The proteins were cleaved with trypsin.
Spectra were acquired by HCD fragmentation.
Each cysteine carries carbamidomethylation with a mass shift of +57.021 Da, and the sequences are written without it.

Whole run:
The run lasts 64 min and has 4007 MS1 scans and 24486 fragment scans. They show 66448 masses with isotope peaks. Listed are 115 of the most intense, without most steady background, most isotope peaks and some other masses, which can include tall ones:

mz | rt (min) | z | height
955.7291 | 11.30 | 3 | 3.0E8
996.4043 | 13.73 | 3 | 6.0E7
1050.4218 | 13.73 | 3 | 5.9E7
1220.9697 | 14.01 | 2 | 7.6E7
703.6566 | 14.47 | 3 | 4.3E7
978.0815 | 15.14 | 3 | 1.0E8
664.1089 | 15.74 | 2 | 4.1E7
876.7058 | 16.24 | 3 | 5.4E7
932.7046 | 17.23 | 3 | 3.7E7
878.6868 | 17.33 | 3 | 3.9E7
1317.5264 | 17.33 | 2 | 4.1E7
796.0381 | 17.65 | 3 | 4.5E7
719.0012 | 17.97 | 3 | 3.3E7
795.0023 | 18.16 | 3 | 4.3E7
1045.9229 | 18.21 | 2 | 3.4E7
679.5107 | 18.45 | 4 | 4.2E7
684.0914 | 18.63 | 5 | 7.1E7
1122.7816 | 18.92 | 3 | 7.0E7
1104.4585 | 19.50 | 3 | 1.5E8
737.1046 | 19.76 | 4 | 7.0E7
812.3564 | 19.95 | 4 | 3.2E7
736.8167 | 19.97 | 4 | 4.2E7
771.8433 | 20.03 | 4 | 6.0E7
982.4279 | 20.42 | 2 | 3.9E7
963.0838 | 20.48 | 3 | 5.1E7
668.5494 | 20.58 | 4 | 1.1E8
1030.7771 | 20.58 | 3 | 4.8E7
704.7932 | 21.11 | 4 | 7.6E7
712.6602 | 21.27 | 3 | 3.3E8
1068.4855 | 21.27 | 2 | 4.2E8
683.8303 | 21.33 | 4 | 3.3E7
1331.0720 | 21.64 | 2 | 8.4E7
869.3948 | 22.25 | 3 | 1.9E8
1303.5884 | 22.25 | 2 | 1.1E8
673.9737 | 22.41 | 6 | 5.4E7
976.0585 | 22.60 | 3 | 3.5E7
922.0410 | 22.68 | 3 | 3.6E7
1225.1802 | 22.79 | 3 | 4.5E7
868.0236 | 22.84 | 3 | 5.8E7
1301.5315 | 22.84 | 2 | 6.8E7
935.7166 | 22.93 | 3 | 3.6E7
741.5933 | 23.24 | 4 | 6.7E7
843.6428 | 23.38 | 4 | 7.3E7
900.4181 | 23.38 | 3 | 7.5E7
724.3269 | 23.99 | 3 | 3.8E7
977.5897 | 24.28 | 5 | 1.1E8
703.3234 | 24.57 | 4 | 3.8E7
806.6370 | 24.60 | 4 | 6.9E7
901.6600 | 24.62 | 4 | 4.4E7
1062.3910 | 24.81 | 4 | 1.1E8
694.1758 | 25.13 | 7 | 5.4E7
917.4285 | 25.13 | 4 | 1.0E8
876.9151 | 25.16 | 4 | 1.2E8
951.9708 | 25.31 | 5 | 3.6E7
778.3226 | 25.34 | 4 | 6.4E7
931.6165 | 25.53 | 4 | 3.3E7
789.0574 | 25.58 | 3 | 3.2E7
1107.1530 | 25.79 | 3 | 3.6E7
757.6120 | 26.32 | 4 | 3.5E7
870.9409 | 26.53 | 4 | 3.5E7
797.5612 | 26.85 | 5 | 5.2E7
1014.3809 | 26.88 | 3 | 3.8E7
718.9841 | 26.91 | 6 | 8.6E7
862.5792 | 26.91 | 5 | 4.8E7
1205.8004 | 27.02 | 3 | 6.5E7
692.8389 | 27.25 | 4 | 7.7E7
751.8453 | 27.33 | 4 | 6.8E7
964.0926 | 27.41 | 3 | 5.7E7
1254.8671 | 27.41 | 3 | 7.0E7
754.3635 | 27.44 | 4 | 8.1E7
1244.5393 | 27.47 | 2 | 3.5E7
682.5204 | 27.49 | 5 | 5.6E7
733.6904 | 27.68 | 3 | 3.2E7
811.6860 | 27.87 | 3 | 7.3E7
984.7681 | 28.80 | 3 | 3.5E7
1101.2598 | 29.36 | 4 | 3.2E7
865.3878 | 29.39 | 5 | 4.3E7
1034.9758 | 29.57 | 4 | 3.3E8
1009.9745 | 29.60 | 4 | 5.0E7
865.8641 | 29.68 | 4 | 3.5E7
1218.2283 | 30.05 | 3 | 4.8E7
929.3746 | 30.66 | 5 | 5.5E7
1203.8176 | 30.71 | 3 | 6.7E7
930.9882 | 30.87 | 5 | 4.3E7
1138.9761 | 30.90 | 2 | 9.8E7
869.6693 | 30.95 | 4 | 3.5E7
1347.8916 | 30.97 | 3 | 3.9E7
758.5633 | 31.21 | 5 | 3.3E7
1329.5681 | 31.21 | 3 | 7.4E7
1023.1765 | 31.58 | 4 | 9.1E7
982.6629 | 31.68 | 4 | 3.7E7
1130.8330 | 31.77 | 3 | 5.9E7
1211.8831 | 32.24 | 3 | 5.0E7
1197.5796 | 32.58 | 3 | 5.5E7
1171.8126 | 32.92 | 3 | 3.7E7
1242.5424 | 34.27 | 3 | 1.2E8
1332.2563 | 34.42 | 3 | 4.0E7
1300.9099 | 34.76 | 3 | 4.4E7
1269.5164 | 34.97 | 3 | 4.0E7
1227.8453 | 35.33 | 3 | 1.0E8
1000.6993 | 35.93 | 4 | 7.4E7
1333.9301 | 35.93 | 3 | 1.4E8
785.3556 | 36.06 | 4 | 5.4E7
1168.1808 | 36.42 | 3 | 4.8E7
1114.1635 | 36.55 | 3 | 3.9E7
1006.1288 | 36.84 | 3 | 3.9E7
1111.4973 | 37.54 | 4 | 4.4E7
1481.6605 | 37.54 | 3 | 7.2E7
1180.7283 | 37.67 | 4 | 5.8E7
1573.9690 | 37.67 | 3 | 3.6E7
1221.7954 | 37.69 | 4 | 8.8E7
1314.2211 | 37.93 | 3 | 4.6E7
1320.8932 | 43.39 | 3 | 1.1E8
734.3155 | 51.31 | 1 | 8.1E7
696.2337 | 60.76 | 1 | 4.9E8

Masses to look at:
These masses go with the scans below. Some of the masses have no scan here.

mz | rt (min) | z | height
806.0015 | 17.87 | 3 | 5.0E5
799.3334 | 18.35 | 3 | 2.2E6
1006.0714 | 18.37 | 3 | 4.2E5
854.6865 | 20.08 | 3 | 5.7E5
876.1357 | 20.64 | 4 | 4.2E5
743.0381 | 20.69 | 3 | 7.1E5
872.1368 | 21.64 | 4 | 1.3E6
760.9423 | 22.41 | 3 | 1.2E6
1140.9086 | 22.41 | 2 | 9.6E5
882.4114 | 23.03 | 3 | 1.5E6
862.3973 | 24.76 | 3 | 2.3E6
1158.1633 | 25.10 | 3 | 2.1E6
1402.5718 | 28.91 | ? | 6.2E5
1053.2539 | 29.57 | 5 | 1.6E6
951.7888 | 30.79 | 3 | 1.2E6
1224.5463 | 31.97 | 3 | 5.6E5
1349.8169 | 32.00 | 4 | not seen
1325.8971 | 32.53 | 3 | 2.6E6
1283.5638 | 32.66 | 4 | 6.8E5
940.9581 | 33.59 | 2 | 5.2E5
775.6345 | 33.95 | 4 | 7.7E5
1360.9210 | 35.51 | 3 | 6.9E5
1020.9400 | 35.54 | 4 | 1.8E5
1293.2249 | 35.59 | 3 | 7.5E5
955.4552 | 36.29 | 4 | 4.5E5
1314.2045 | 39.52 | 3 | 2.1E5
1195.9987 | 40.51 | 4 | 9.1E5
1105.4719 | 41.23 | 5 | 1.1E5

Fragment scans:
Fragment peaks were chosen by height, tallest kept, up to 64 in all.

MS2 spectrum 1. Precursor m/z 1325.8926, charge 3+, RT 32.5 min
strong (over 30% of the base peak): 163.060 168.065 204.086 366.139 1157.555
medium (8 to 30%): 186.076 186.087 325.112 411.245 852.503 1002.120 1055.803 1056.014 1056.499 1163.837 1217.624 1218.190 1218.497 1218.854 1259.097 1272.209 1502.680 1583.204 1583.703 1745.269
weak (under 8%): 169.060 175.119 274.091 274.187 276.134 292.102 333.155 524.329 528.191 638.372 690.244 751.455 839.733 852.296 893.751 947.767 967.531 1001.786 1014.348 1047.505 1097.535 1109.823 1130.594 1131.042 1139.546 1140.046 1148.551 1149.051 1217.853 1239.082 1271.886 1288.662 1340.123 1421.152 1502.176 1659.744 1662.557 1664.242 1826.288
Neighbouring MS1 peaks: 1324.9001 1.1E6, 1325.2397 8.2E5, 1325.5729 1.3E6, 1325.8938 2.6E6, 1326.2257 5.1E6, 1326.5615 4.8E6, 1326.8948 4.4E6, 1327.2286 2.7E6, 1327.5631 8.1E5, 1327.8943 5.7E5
Shortlist:
#1 GQFQTFNASYDTINLHVR, glycosylated (about 1865 Da of glycan, composition uncertain), 90%
Interpreted peaks: 168.065 HexNAc-2H2O, 169.060 b2-NH3, 175.119 y1, 186.076 HexNAc-H2O, 186.087 b2, 204.086 HexNAc, 274.187 y2, 276.134 internal-QF, 333.155 b3, 366.139 HexHexNAc, 411.245 y3, 524.329 y4, 528.191 Hex2HexNAc, 638.372 y5, 751.455 y6, 839.733 Y2(3+), 852.503 y7, 893.751 Y3(3+), 947.767 Y4(3+), 967.531 y8, 1001.786 Y5(3+), 1002.120 Y5(3+) M+1, 1056.014 Y0(2+), 1130.594 y9, 1157.555 Y1(2+), 1217.624 y10, 1259.097 Y2(2+), 1288.662 y11, 1340.123 Y3(2+), 1421.152 Y4(2+), 1502.176 Y5(2+), 1502.680 Y5(2+) M+1

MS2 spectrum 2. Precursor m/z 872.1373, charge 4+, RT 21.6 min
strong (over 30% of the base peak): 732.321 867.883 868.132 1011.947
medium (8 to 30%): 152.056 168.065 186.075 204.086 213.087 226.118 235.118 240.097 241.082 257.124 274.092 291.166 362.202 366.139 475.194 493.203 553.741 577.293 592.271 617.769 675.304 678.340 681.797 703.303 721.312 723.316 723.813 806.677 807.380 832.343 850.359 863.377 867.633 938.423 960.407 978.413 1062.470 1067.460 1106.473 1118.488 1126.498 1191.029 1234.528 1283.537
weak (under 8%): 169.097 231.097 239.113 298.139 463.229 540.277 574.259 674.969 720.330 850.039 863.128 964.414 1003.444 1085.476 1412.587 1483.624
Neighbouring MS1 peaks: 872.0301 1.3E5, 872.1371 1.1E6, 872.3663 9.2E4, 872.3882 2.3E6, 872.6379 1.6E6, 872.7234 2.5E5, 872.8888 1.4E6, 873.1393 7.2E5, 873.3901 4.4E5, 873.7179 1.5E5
Shortlist:
#1 EEPHVEEQQQQTPAENKAESEEMETSQAGSK, 99%
Interpreted peaks: 169.097 internal-PA, 231.097 a2, 235.118 internal-PH, 241.082 b2-H2O, 257.124 internal-QQ, 291.166 y3, 298.139 internal-PAE, 362.202 y4, 463.229 internal-EPHV, 475.194 b4-H2O, 493.203 b4, 540.277 internal-PAENK, 553.741 b9(2+), 574.259 b5-H2O, 577.293 y6, 592.271 b5, 617.769 b10(2+), 674.969 y19(3+), 675.304 y19(3+) M+1, 678.340 y7, 681.797 b11(2+), 703.303 b6-H2O, 720.330 internal-PHVEEQ, 721.312 b6, 723.316 b12-H2O(2+), 723.813 b12-NH3(2+), 732.321 b12(2+), 807.380 y8, 832.343 b7-H2O, 850.039 b22(3+), 850.359 b7, 863.377 y16(2+), 867.633 prec-H2O(4+), 867.883 prec-NH3(4+), 868.132 prec-NH3(4+) M+1, 938.423 y9, 960.407 b8-H2O, 978.413 b8, 1011.947 y19(2+), 1062.470 y20(2+), 1067.460 y10, 1106.473 b9, 1126.498 y21(2+), 1234.528 b10, 1283.537 y12, 1412.587 y13, 1483.624 y14

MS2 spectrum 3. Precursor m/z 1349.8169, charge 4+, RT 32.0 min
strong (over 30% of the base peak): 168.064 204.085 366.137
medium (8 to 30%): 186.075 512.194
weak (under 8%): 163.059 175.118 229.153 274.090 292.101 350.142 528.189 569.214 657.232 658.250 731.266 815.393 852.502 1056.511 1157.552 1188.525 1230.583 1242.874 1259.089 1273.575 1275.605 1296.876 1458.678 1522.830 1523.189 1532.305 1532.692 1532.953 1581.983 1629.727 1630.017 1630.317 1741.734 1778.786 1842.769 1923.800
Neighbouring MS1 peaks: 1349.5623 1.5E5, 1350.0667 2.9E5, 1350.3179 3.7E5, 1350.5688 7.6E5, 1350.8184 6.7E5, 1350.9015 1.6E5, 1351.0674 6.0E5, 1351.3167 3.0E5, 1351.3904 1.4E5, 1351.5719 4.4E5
Shortlist: unidentified

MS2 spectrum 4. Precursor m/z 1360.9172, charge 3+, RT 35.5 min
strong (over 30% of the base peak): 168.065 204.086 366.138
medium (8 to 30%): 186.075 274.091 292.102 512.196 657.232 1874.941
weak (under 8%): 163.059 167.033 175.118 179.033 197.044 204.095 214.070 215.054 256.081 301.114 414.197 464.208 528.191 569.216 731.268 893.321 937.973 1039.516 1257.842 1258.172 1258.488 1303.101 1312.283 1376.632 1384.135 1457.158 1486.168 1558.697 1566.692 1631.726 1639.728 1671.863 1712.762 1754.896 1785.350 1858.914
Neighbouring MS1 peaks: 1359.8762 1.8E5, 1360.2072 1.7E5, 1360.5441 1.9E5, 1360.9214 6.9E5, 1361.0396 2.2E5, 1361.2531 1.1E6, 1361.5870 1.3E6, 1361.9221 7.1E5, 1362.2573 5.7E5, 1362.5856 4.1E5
Shortlist:
#1 GDQLILNLNNISSDR carrying about 2409 Da of N-glycan of unsettled composition, 90%
Interpreted peaks: 168.065 HexNAc-2H2O, 175.118 y1, 186.075 HexNAc-H2O, 204.086 HexNAc, 274.091 NeuAc-H2O, 292.102 NeuAc, 301.114 b3, 366.138 HexHexNAc, 414.197 b4, 464.208 y4, 512.196 HexHexNAcFuc, 528.191 Hex2HexNAc, 657.232 HexHexNAcNeuAc, 937.973 Y1(2+), 1039.516 Y2(2+), 1671.863 Y0, 1874.941 Y1

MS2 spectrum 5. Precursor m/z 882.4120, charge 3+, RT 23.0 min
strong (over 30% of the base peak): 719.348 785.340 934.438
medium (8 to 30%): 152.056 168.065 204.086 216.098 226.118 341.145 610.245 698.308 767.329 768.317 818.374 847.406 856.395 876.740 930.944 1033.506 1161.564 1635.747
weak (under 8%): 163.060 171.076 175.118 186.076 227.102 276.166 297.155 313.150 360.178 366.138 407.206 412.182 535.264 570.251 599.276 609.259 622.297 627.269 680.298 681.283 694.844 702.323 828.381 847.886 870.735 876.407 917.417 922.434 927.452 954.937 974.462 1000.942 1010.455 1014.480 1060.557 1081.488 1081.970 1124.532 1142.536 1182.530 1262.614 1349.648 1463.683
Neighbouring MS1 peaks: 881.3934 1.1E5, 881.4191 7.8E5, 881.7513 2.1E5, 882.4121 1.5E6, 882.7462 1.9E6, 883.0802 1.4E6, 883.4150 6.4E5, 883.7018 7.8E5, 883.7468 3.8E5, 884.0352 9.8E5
Shortlist:
#1 QSPENAASPQATNSTQVSQPSGAMTR, 99%
Interpreted peaks: 175.118 y1, 216.098 b2, 226.118 internal-PQ, 227.102 internal-PE, 276.166 y2, 297.155 internal-PQA, 313.150 b3, 341.145 internal-PEN, 360.178 y7(2+), 407.206 y3, 412.182 internal-PENA, 535.264 y5, 570.251 internal-PENAAS, 599.276 a6, 609.259 b6-H2O, 610.245 b6-NH3, 622.297 y6, 627.269 b6, 680.298 b7-H2O, 681.283 b7-NH3, 698.308 b7, 702.323 y7-NH3, 719.348 y7, 767.329 b8-H2O, 768.317 b8-NH3, 785.340 b8, 847.406 y8, 876.407 prec-H2O(3+), 876.740 prec-NH3(3+), 917.417 y9-NH3, 922.434 y18-NH3(2+), 930.944 y18(2+), 934.438 y9, 974.462 y19(2+), 1010.455 b10, 1033.506 y10, 1081.488 b11, 1161.564 y11, 1182.530 b12, 1262.614 y12, 1349.648 y13, 1463.683 y14

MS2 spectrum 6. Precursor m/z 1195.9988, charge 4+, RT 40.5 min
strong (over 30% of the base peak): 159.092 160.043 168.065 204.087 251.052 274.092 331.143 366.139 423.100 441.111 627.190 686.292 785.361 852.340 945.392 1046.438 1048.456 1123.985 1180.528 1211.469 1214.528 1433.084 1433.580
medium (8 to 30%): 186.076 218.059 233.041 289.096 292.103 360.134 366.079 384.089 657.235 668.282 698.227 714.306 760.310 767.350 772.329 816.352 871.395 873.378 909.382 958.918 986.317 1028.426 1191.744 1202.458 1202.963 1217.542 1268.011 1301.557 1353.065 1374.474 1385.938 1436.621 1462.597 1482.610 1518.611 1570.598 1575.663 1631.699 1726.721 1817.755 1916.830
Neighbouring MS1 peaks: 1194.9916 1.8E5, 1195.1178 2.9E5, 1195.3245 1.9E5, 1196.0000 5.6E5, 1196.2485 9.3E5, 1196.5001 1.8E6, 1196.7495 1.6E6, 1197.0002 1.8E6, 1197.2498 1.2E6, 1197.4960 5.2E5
Shortlist: none found

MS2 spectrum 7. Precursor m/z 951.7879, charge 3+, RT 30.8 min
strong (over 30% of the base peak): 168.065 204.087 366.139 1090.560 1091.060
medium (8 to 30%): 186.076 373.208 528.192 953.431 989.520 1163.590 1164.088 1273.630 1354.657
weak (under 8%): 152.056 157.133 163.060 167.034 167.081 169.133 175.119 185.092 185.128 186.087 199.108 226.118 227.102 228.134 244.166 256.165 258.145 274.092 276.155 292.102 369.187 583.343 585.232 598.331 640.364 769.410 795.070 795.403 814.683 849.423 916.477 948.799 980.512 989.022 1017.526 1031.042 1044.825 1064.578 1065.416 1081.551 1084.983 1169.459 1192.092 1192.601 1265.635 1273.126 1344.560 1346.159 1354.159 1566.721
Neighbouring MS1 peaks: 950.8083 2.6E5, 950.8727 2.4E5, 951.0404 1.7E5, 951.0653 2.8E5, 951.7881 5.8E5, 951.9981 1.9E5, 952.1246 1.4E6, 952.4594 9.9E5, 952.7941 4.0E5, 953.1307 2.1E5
Shortlist:
#1 ALAYGEKNLTFEGPLPEK, glycosylated (about 876 Da of glycan, composition uncertain), 90%
Interpreted peaks: 157.133 a2, 168.065 HexNAc-2H2O, 185.128 b2, 186.076 HexNAc-H2O, 199.108 internal-PE-CO, 204.087 HexNAc, 227.102 internal-PE, 228.134 internal-NL, 256.165 b3, 258.145 y2-H2O, 276.155 y2, 366.139 HexHexNAc, 373.208 y3, 528.192 Hex2HexNAc, 583.343 y5, 640.364 y6, 769.410 y7, 795.070 Y2(3+), 795.403 Y2(3+) M+1, 916.477 y8, 989.022 Y0(2+), 989.520 Y0(2+) M+1, 1017.526 y9, 1090.560 Y1(2+), 1091.060 Y1(2+) M+1, 1163.590 Y1+Fuc(2+), 1164.088 Y1+Fuc(2+) M+1, 1192.092 Y2(2+), 1192.601 Y2(2+) M+1, 1273.126 Y3(2+), 1273.630 Y3(2+) M+1, 1354.159 Y4(2+), 1354.657 Y4(2+) M+1

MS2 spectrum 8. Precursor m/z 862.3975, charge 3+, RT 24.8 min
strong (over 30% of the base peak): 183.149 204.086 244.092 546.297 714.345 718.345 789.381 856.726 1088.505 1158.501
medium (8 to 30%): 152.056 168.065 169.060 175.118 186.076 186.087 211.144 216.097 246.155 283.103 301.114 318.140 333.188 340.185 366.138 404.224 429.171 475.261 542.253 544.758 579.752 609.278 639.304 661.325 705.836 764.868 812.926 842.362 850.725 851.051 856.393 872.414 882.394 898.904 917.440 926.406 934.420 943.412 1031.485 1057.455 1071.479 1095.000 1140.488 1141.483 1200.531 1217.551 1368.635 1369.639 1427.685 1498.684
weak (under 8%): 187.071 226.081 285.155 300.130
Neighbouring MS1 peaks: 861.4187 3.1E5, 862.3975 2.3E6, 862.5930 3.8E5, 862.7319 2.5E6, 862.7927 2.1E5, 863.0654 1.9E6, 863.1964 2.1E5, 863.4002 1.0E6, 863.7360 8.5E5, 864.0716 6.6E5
Shortlist:
#1 NEGQLNGETNTPIEGNQAGDAAASAR, 99%
Interpreted peaks: 169.060 internal-EG-H2O, 175.118 y1, 183.149 internal-PI-CO, 186.087 internal-GQ, 187.071 internal-EG, 211.144 internal-PI, 216.097 a2, 226.081 b2-H2O, 244.092 b2, 246.155 y2, 283.103 b3-H2O, 285.155 internal-LNG, 300.130 internal-GNQ, 301.114 b3, 333.188 y3, 340.185 internal-PIE, 404.224 y4, 429.171 b4, 475.261 y5, 542.253 b5, 544.758 y12(2+), 546.297 y6, 609.278 y13(2+), 639.304 internal-PIEGNQ, 661.325 y7, 705.836 y15-NH3(2+), 714.345 y15(2+), 718.345 y8, 764.868 y16(2+), 789.381 y9, 842.362 b8, 856.393 prec-H2O(3+), 856.726 prec-NH3(3+), 872.414 y18(2+), 917.440 y10, 943.412 b9, 1031.485 y11, 1057.455 b10, 1071.479 y12-NH3, 1088.505 y12, 1140.488 b11-H2O, 1141.483 b11-NH3, 1158.501 b11, 1200.531 y13-NH3, 1217.551 y13, 1368.635 b13, 1369.639 b13 M+1, 1427.685 y15

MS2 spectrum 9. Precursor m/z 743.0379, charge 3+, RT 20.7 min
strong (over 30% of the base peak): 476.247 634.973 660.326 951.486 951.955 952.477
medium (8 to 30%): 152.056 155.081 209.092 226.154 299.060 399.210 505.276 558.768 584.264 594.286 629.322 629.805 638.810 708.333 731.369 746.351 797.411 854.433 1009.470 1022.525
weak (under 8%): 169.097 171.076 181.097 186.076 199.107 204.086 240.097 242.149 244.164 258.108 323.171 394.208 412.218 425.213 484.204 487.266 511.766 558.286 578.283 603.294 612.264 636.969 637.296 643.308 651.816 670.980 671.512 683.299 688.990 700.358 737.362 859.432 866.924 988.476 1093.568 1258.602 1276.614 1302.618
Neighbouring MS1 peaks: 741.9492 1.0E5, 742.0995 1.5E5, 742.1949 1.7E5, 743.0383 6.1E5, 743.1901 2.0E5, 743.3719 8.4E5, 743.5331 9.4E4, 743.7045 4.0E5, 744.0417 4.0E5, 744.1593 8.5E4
Shortlist:
#1 EPPKAPEQEQAAPGPAAGGEAPK, 90%
Interpreted peaks: 155.081 internal-PG, 169.097 internal-AP, 199.107 a2, 209.092 b2-H2O, 226.154 y2-H2O, 240.097 internal-EQ-H2O, 244.164 y2, 258.108 internal-EQ, 323.171 internal-APGP, 394.208 internal-PGPAA, 399.210 y9(2+), 476.247 y11(2+), 484.204 internal-PEQE, 505.276 b5-H2O, 511.766 y12(2+), 558.286 y6, 558.768 b10-H2O(2+), 594.286 b11-H2O(2+), 603.294 b11(2+), 612.264 internal-PEQEQ, 629.322 y7, 629.805 b12-H2O(2+), 638.810 b12(2+), 683.299 internal-PEQEQA, 700.358 y8, 731.369 b7-H2O, 737.362 prec-NH3(3+), 797.411 y9, 854.433 y10, 859.432 b8-H2O, 951.486 y11, 952.477 y20(2+), 988.476 b9-H2O, 1022.525 y12, 1093.568 y13, 1258.602 b12-H2O, 1276.614 b12

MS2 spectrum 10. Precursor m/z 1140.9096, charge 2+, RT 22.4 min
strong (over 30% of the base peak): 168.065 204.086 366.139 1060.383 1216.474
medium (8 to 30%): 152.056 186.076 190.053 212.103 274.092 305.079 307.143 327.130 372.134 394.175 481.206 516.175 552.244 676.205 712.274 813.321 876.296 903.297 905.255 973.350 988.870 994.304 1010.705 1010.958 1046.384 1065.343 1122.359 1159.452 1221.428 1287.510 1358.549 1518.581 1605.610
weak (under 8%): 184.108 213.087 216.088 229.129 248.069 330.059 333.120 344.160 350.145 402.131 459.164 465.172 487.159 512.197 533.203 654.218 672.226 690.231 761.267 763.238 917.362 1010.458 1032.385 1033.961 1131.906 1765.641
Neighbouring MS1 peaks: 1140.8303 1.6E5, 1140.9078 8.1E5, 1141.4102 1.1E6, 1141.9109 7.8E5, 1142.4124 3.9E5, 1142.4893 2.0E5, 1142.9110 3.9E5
Shortlist:
#1 (ac)-M(ox)DPNCSCAAGVSCTCASSCK, 99%
Interpreted peaks: 184.108 internal-PN-CO, 190.053 b1, 212.103 internal-PN, 213.087 internal-DP, 248.069 internal-CS, 305.079 b2, 307.143 y2, 327.130 internal-DPN, 333.120 internal-TCA, 372.134 internal-PNC, 394.175 y3, 402.131 b3, 459.164 internal-PNCS, 481.206 y4, 487.159 internal-DPNC, 516.175 b4, 552.244 y5, 676.205 b5, 690.231 internal-PNCSCA, 712.274 y6, 763.238 b6, 813.321 y7, 905.255 b7-H2O, 973.350 y8, 988.870 y18(2+), 994.304 b8, 1046.384 y19(2+), 1060.383 y9, 1065.343 b9, 1122.359 b10, 1131.906 prec-H2O(2+), 1159.452 y10, 1216.474 y11, 1221.428 b11, 1287.510 y12, 1358.549 y13, 1518.581 y14, 1605.610 y15, 1765.641 y16

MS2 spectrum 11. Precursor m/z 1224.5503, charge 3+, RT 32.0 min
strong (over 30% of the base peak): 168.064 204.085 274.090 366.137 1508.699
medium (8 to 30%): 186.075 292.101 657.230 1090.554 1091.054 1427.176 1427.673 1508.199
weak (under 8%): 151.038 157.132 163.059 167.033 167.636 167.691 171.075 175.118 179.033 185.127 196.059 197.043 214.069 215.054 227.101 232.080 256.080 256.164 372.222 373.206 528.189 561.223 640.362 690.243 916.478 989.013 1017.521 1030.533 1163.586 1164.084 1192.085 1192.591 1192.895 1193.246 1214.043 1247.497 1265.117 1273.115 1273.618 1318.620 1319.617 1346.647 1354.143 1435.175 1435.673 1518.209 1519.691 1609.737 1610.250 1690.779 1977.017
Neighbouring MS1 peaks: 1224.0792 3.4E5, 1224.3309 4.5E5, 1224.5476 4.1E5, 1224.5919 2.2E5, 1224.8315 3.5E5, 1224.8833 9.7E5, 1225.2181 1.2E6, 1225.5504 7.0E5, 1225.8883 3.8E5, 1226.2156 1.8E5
Shortlist:
#1 ALAYGEKN(HexNAc3Hex4Fuc1NeuAc1)LTFEGPLPEK, 90%
Interpreted peaks: 157.132 a2, 168.064 HexNAc-2H2O, 185.127 b2, 186.075 HexNAc-H2O, 204.085 HexNAc, 227.101 internal-PE, 256.164 b3, 274.090 NeuAc-H2O, 292.101 NeuAc, 366.137 HexHexNAc, 373.206 y3, 528.189 Hex2HexNAc, 640.362 y6, 657.230 HexHexNAcNeuAc, 916.478 y8, 989.013 Y0(2+), 1017.521 y9, 1090.554 Y1(2+), 1091.054 Y1(2+) M+1, 1163.586 Y1+Fuc(2+), 1164.084 Y1+Fuc(2+) M+1, 1192.085 Y2(2+), 1192.591 Y2(2+) M+1, 1265.117 Y2+Fuc(2+), 1273.115 Y3(2+), 1273.618 Y3(2+) M+1, 1354.143 Y4(2+), 1435.175 Y5(2+), 1435.673 Y5(2+) M+1, 1977.017 Y0

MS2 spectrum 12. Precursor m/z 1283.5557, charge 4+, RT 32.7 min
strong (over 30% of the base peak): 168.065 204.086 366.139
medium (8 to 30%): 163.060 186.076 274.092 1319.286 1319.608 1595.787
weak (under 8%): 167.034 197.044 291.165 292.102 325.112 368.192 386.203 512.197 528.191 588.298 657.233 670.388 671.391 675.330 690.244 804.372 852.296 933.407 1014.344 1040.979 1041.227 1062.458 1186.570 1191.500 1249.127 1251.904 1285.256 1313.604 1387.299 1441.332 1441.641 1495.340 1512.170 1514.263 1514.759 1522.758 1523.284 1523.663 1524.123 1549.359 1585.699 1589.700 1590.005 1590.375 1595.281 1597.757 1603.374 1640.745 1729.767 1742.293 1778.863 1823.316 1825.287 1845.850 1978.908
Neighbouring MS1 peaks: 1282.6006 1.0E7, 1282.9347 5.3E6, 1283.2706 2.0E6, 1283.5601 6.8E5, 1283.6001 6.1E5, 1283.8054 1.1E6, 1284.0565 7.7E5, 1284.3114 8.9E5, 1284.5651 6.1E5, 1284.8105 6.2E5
Shortlist: no reliable match

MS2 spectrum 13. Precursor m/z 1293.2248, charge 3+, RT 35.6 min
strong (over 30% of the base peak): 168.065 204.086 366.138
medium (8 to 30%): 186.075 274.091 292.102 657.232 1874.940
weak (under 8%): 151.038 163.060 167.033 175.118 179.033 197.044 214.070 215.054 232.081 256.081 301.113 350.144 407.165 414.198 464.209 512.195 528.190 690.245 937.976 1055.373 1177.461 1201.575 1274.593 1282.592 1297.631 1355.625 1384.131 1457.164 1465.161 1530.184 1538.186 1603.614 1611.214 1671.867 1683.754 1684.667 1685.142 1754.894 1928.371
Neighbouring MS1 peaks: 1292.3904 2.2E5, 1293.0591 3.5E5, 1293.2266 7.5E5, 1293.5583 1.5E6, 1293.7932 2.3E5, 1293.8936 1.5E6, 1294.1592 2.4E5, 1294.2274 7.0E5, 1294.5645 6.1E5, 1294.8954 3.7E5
Shortlist:
#1 GDQLILNLNNISSDR plus an N-glycan near 2206 Da; its composition is open, 90%
Interpreted peaks: 168.065 HexNAc-2H2O, 175.118 y1, 186.075 HexNAc-H2O, 204.086 HexNAc, 274.091 NeuAc-H2O, 292.102 NeuAc, 301.113 b3, 366.138 HexHexNAc, 414.198 b4, 464.209 y4, 512.195 HexHexNAcFuc, 528.190 Hex2HexNAc, 657.232 HexHexNAcNeuAc, 937.976 Y1(2+), 1201.575 Y4(2+), 1282.592 Y5(2+), 1671.867 Y0, 1874.940 Y1

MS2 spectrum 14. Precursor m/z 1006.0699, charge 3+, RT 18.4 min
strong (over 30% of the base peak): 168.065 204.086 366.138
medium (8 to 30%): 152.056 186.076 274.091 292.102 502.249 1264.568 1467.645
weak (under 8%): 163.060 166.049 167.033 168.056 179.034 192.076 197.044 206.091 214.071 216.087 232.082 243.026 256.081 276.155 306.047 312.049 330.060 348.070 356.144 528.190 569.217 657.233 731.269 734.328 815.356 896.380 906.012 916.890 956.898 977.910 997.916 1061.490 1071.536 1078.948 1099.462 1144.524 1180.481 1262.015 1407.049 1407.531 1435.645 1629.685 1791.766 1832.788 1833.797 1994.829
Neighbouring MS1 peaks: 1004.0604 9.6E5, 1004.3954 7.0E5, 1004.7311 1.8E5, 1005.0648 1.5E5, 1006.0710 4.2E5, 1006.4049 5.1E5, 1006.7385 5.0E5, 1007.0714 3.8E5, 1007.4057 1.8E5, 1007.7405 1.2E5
Shortlist:
#1 VN(HexNAc5Hex4NeuAc1)CSVPEEK, 90%
Interpreted peaks: 168.065 HexNAc-2H2O, 186.076 HexNAc-H2O, 204.086 HexNAc, 274.091 NeuAc-H2O, 276.155 y2, 292.102 NeuAc, 356.144 b3-H2O, 366.138 HexHexNAc, 502.249 y4, 528.190 Hex2HexNAc, 657.233 HexHexNAcNeuAc, 734.328 Y2(2+), 815.356 Y3(2+), 896.380 Y4(2+), 1061.490 Y0, 1264.568 Y1, 1467.645 Y2, 1629.685 Y3, 1791.766 Y4

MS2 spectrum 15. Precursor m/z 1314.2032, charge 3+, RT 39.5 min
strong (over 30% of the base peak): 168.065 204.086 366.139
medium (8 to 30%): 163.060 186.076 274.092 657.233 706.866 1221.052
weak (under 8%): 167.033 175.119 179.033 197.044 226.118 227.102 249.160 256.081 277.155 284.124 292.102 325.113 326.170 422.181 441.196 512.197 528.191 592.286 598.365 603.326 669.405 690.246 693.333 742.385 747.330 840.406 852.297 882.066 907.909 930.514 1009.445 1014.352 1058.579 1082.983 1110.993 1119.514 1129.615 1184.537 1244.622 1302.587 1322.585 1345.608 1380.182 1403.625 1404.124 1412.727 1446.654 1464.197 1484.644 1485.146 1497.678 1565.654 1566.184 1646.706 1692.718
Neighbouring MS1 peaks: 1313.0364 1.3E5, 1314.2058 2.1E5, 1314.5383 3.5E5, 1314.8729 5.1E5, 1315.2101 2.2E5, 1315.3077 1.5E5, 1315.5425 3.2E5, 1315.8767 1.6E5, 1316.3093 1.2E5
Shortlist:
#1 YLFPEVDMTSTNFTGLSCR plus an N-glycan near 1703 Da; its composition is open, 90%
Interpreted peaks: 168.065 HexNAc-2H2O, 175.119 y1, 186.076 HexNAc-H2O, 204.086 HexNAc, 227.102 internal-PE, 249.160 a2, 277.155 b2, 326.170 internal-PEV, 366.139 HexHexNAc, 422.181 y3, 441.196 internal-PEVD, 528.191 Hex2HexNAc, 592.286 y5, 693.333 y6, 840.406 y7, 882.066 Y2(3+), 907.909 y16(2+), 1119.514 Y0(2+), 1221.052 Y1(2+), 1322.585 Y2(2+), 1403.625 Y3(2+), 1404.124 Y3(2+) M+1, 1484.644 Y4(2+), 1485.146 Y4(2+) M+1

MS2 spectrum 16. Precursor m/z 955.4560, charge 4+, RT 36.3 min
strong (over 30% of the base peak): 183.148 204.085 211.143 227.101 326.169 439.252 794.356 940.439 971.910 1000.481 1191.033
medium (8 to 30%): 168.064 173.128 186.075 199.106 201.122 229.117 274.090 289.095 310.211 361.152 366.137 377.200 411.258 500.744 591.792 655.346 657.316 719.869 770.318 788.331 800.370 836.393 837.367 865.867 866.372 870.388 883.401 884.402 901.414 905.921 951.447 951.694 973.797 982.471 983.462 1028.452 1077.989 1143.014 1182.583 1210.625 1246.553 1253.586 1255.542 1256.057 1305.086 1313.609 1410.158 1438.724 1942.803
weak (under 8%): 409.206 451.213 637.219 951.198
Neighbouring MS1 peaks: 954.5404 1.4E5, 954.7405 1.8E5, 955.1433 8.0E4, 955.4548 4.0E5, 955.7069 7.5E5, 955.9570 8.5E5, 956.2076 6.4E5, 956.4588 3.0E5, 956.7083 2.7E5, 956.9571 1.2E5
Shortlist:
#1 SICQQNGLVPIVEPEVIPDGDHDLEHCQYVTEK, 90%
Interpreted peaks: 173.128 a2, 183.148 internal-PI-CO, 199.106 internal-EP-CO, 201.122 b2, 211.143 internal-PI, 227.101 internal-EP, 229.117 internal-VE, 289.095 internal-CQ, 310.211 internal-LVP, 326.169 internal-VEP, 361.152 b3, 377.200 y3, 439.252 internal-PIVE, 637.219 internal-PDGDHD, 770.318 b7-H2O, 788.331 b7, 794.356 y20(3+), 837.367 y13(2+), 865.867 y14(2+), 866.372 y14(2+) M+1, 870.388 y22(3+), 883.401 b8-H2O, 884.402 b8-H2O M+1, 901.414 b8, 940.439 y24(3+), 951.198 prec-NH3(4+), 951.447 prec-NH3(4+) M+1, 951.694 prec-NH3(4+) M+2, 971.910 y16(2+), 982.471 b9-H2O, 983.462 b9-NH3, 1000.481 b9, 1028.452 y17(2+), 1077.989 y18(2+), 1191.033 y20(2+), 1210.625 b11, 1246.553 y21-H2O(2+), 1255.542 y21(2+), 1305.086 y22(2+), 1410.158 y24(2+), 1438.724 b13, 1942.803 y16

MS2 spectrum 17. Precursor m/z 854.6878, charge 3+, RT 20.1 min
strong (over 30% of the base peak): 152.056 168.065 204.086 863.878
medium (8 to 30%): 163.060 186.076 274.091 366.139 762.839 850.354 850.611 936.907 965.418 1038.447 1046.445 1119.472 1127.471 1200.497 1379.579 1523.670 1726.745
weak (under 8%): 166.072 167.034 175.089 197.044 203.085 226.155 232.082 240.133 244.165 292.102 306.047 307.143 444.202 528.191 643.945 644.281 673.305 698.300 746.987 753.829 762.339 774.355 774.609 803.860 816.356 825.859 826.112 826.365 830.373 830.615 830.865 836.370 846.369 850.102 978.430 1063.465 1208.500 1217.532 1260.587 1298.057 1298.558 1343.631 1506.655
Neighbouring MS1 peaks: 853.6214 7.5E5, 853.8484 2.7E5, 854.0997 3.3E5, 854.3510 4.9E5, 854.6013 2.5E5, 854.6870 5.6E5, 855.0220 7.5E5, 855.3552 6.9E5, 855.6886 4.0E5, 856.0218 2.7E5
Shortlist:
#1 AMSGINNYTQHCK carrying about 1038 Da of N-glycan of unsettled composition, 90%
Interpreted peaks: 168.065 HexNAc-2H2O, 175.089 a2, 186.076 HexNAc-H2O, 203.085 b2, 204.086 HexNAc, 307.143 y2, 366.139 HexHexNAc, 444.202 y3, 528.191 Hex2HexNAc, 643.945 Y2(3+), 644.281 Y2(3+) M+1, 673.305 y5, 762.339 Y0(2+), 762.839 Y0(2+) M+1, 836.370 y6, 863.878 Y1(2+), 936.907 Y1+Fuc(2+), 965.418 Y2(2+), 1038.447 Y2+Fuc(2+), 1046.445 y8-H2O, 1127.471 Y4(2+), 1200.497 b11-NH3, 1208.500 Y5(2+), 1217.532 b11, 1523.670 Y0, 1726.745 Y1

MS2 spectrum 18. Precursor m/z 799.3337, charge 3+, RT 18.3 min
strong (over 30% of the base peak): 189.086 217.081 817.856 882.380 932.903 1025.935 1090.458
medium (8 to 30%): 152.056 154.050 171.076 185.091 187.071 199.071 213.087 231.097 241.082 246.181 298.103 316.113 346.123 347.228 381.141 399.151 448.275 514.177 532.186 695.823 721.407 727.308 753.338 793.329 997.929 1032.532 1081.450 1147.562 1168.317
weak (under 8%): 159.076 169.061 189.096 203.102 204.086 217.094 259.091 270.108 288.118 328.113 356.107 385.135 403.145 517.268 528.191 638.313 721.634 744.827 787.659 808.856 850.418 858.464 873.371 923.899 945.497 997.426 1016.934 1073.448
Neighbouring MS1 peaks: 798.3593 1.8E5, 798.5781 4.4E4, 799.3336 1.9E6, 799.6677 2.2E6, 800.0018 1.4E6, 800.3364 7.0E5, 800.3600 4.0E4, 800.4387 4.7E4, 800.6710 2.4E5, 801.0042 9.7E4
Shortlist:
#1 SEEGETEEDDQDSSHSSVTTVK, 99%
Interpreted peaks: 159.076 internal-EG-CO, 169.061 internal-EG-H2O, 185.091 internal-TT-H2O, 187.071 internal-EG, 189.086 a2, 199.071 b2-H2O, 203.102 internal-TT, 213.087 internal-ET-H2O, 217.081 b2, 231.097 internal-ET, 241.082 internal-EE-H2O, 246.181 y2, 259.091 internal-EE, 270.108 internal-GET-H2O, 288.118 internal-GET, 298.103 internal-EEG-H2O, 316.113 internal-EEG, 328.113 b3-H2O, 346.123 b3, 347.228 y3, 385.135 b4-H2O, 403.145 b4, 448.275 y4, 514.177 b5-H2O, 532.186 b5, 638.313 y12(2+), 695.823 y13(2+), 721.407 y7, 727.308 y20(3+), 744.827 y14-NH3(2+), 753.338 y14(2+), 793.329 prec-H2O(3+), 808.856 y15-H2O(2+), 817.856 y15(2+), 858.464 y8, 873.371 y16-H2O(2+), 882.380 y16(2+), 923.899 y17-H2O(2+), 932.903 y17(2+), 945.497 y9, 997.426 y18(2+), 997.929 y18(2+) M+1, 1016.934 y19-H2O(2+), 1025.935 y19(2+), 1032.532 y10, 1081.450 y20-H2O(2+), 1090.458 y20(2+), 1147.562 y11

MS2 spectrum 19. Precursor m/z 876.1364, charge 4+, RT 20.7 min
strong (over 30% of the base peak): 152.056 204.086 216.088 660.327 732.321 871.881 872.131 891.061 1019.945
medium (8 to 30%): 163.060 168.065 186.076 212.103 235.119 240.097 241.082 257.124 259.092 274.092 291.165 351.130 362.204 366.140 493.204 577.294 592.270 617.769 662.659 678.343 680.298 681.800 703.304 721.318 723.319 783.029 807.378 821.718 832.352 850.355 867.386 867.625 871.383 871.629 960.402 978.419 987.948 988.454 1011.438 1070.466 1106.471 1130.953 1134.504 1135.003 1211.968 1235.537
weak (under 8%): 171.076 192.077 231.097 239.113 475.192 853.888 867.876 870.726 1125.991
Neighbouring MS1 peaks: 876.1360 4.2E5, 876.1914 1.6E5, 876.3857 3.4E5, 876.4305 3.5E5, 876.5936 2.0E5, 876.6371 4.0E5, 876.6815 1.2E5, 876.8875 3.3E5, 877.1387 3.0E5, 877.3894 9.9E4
Against scan 2, the neutral mass is about 16.00 Da heavier. Shared peaks include scan 2's b10(2+), b11(2+), b12(2+), y3, y4, y6, y7 and y8. Moved by the same mass, divided by the ion's charge: scan 2's y16(2+) to 871.383, y19(2+) to 1019.945, y19(3+) to 680.298, y20(2+) to 1070.466, y21(2+) to 1134.504.
Shortlist:
#1 EEPHVEEQQQQTPAENKAESEEM(ox)ETSQAGSK, 95%
#2 EEPHVEEQQQQTP(ox)AENKAESEEMETSQAGSK, 5%
These differ only in where the modification sits.
Interpreted peaks (top candidate): 231.097 a2, 235.119 internal-PH, 241.082 b2-H2O, 257.124 internal-QQ, 259.092 b2, 291.165 y3, 362.204 y4, 475.192 b4-H2O, 493.204 b4, 577.294 y6, 592.270 b5, 617.769 b10(2+), 660.327 y7-H2O, 678.343 y7, 680.298 y19(3+), 681.800 b11(2+), 703.304 b6-H2O, 721.318 b6, 723.319 b12-H2O(2+), 732.321 b12(2+), 807.378 y8, 832.352 b7-H2O, 850.355 b7, 871.383 y16(2+), 871.629 prec-H2O(4+), 871.881 prec-NH3(4+), 872.131 prec-NH3(4+) M+1, 960.402 b8-H2O, 978.419 b8, 987.948 y19-CH4SO(2+), 988.454 y19-CH4SO(2+) M+1, 1011.438 y19-NH3(2+), 1019.945 y19(2+), 1070.466 y20(2+), 1106.471 b9, 1125.991 y21-NH3(2+), 1134.504 y21(2+), 1135.003 y21(2+) M+1, 1235.537 y12-CH4SO

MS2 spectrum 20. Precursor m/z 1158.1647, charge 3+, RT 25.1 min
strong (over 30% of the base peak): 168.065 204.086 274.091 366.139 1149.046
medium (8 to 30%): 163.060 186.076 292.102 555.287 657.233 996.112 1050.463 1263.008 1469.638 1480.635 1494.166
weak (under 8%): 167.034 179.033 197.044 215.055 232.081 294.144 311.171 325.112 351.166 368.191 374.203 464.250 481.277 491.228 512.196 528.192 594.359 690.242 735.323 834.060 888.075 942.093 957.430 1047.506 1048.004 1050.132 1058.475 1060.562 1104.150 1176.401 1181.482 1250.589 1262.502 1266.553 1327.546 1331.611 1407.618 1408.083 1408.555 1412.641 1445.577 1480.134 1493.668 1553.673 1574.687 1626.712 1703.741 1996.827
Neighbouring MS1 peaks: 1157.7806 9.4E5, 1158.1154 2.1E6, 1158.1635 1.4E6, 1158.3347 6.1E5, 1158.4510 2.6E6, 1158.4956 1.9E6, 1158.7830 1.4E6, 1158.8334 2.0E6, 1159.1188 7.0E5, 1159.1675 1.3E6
Shortlist:
#1 NPVGLIGAENATGETDPSHSK carrying about 1378 Da of N-glycan of unsettled composition, 90%
Interpreted peaks: 168.065 HexNAc-2H2O, 186.076 HexNAc-H2O, 204.086 HexNAc, 294.144 b3-NH3, 311.171 b3, 351.166 b4-NH3, 366.139 HexHexNAc, 368.191 b4, 464.250 b5-NH3, 481.277 b5, 528.192 Hex2HexNAc, 555.287 y5, 594.359 b6, 834.060 Y2(3+), 888.075 Y3(3+), 942.093 Y4(3+), 957.430 y9, 996.112 Y5(3+), 1047.506 Y0(2+), 1048.004 Y0(2+) M+1, 1058.475 y10, 1149.046 Y1(2+), 1250.589 Y2(2+), 1331.611 Y3(2+), 1412.641 Y4(2+), 1493.668 Y5(2+), 1494.166 Y5(2+) M+1

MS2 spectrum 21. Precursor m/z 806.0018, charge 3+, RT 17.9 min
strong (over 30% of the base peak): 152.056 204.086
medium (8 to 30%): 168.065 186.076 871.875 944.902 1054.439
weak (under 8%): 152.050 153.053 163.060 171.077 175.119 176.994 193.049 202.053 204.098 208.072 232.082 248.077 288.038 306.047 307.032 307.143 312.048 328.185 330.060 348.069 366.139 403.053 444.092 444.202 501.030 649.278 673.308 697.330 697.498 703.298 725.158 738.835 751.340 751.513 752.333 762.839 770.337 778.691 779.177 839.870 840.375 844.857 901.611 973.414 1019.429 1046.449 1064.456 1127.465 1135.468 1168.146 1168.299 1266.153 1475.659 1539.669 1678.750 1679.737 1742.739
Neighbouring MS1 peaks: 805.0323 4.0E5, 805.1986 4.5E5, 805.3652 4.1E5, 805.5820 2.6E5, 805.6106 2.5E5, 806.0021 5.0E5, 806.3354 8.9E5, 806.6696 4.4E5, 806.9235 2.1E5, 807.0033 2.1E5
Shortlist:
#1 AM(ox)SGINN(HexNAc2Hex2Fuc1)YTQHCK, 90%
Interpreted peaks: 168.065 HexNAc-2H2O, 186.076 HexNAc-H2O, 204.086 HexNAc, 307.143 y2, 366.139 HexHexNAc, 444.202 y3, 649.278 Y2(3+), 673.308 y5, 703.298 Y3(3+), 770.337 Y0(2+), 871.875 Y1(2+), 944.902 Y1+Fuc(2+), 973.414 Y2(2+), 1046.449 y8-H2O, 1054.439 Y3(2+), 1064.456 y8, 1135.468 Y4(2+), 1539.669 Y0, 1742.739 Y1

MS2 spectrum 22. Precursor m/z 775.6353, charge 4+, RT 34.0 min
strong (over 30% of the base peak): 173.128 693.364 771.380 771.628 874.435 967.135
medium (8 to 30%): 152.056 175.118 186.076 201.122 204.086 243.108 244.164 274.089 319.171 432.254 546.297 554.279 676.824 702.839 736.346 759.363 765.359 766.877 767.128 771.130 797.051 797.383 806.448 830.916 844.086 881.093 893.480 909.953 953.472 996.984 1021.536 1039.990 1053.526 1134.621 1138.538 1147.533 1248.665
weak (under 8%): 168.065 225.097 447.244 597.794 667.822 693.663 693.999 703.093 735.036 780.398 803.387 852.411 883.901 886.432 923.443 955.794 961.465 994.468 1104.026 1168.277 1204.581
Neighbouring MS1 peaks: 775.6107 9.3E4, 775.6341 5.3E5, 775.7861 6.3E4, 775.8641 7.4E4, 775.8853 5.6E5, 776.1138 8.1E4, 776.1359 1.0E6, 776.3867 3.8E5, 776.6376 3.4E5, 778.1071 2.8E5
Shortlist: no peptide assigned

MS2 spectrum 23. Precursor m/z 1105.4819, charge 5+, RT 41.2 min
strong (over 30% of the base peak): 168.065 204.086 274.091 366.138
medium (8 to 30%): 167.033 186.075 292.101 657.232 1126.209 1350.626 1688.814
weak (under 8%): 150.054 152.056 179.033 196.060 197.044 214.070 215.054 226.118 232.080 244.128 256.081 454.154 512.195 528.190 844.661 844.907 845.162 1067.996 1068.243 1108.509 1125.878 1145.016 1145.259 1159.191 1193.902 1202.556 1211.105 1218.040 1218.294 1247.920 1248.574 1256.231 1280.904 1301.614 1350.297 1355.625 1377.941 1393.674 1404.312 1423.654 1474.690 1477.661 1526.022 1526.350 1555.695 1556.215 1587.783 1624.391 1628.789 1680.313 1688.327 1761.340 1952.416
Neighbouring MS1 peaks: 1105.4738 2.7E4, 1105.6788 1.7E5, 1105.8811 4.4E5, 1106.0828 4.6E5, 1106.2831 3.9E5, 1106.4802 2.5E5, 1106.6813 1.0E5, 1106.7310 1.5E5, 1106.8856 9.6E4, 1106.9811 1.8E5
Shortlist: unknown

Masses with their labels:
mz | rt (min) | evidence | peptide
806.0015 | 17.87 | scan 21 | AM(ox)SGINN(HexNAc2Hex2Fuc1)YTQHCK
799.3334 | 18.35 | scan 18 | SEEGETEEDDQDSSHSSVTTVK
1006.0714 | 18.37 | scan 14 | VN(HexNAc5Hex4NeuAc1)CSVPEEK
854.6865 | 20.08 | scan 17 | AMSGINNYTQHCK, glycosylated (about 1038 Da of glycan, composition uncertain)
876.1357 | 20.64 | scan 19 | EEPHVEEQQQQTPAENKAESEEM(ox)ETSQAGSK (site uncertain)
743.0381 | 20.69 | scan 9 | EPPKAPEQEQAAPGPAAGGEAPK
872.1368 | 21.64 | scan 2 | EEPHVEEQQQQTPAENKAESEEMETSQAGSK
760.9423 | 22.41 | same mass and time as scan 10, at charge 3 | (ac)-M(ox)DPNCSCAAGVSCTCASSCK
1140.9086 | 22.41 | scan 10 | (ac)-M(ox)DPNCSCAAGVSCTCASSCK
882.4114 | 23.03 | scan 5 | QSPENAASPQATNSTQVSQPSGAMTR
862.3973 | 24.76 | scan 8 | NEGQLNGETNTPIEGNQAGDAAASAR
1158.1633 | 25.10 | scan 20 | NPVGLIGAENATGETDPSHSK, glycosylated (about 1378 Da of glycan, composition uncertain)
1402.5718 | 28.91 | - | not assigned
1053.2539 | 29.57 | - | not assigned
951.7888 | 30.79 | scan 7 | ALAYGEKNLTFEGPLPEK, glycosylated (about 876 Da of glycan, composition uncertain)
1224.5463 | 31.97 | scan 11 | ALAYGEKN(HexNAc3Hex4Fuc1NeuAc1)LTFEGPLPEK
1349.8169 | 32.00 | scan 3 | not assigned
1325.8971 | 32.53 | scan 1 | GQFQTFNASYDTINLHVR with an N-glycan of about 1865 Da, composition not settled
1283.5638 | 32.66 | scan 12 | not assigned
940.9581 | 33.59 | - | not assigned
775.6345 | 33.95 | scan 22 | not assigned
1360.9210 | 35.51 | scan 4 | GDQLILNLNNISSDR with an N-glycan of about 2409 Da, composition not settled
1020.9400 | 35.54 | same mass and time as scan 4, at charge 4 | GDQLILNLNNISSDR with an N-glycan of about 2409 Da, composition not settled
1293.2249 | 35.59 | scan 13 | GDQLILNLNNISSDR plus an N-glycan near 2206 Da; its composition is open
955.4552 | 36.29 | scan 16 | SICQQNGLVPIVEPEVIPDGDHDLEHCQYVTEK
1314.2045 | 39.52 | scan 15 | YLFPEVDMTSTNFTGLSCR with an N-glycan of about 1703 Da, composition not settled
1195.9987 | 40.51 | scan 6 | not assigned
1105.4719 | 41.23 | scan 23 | not assigned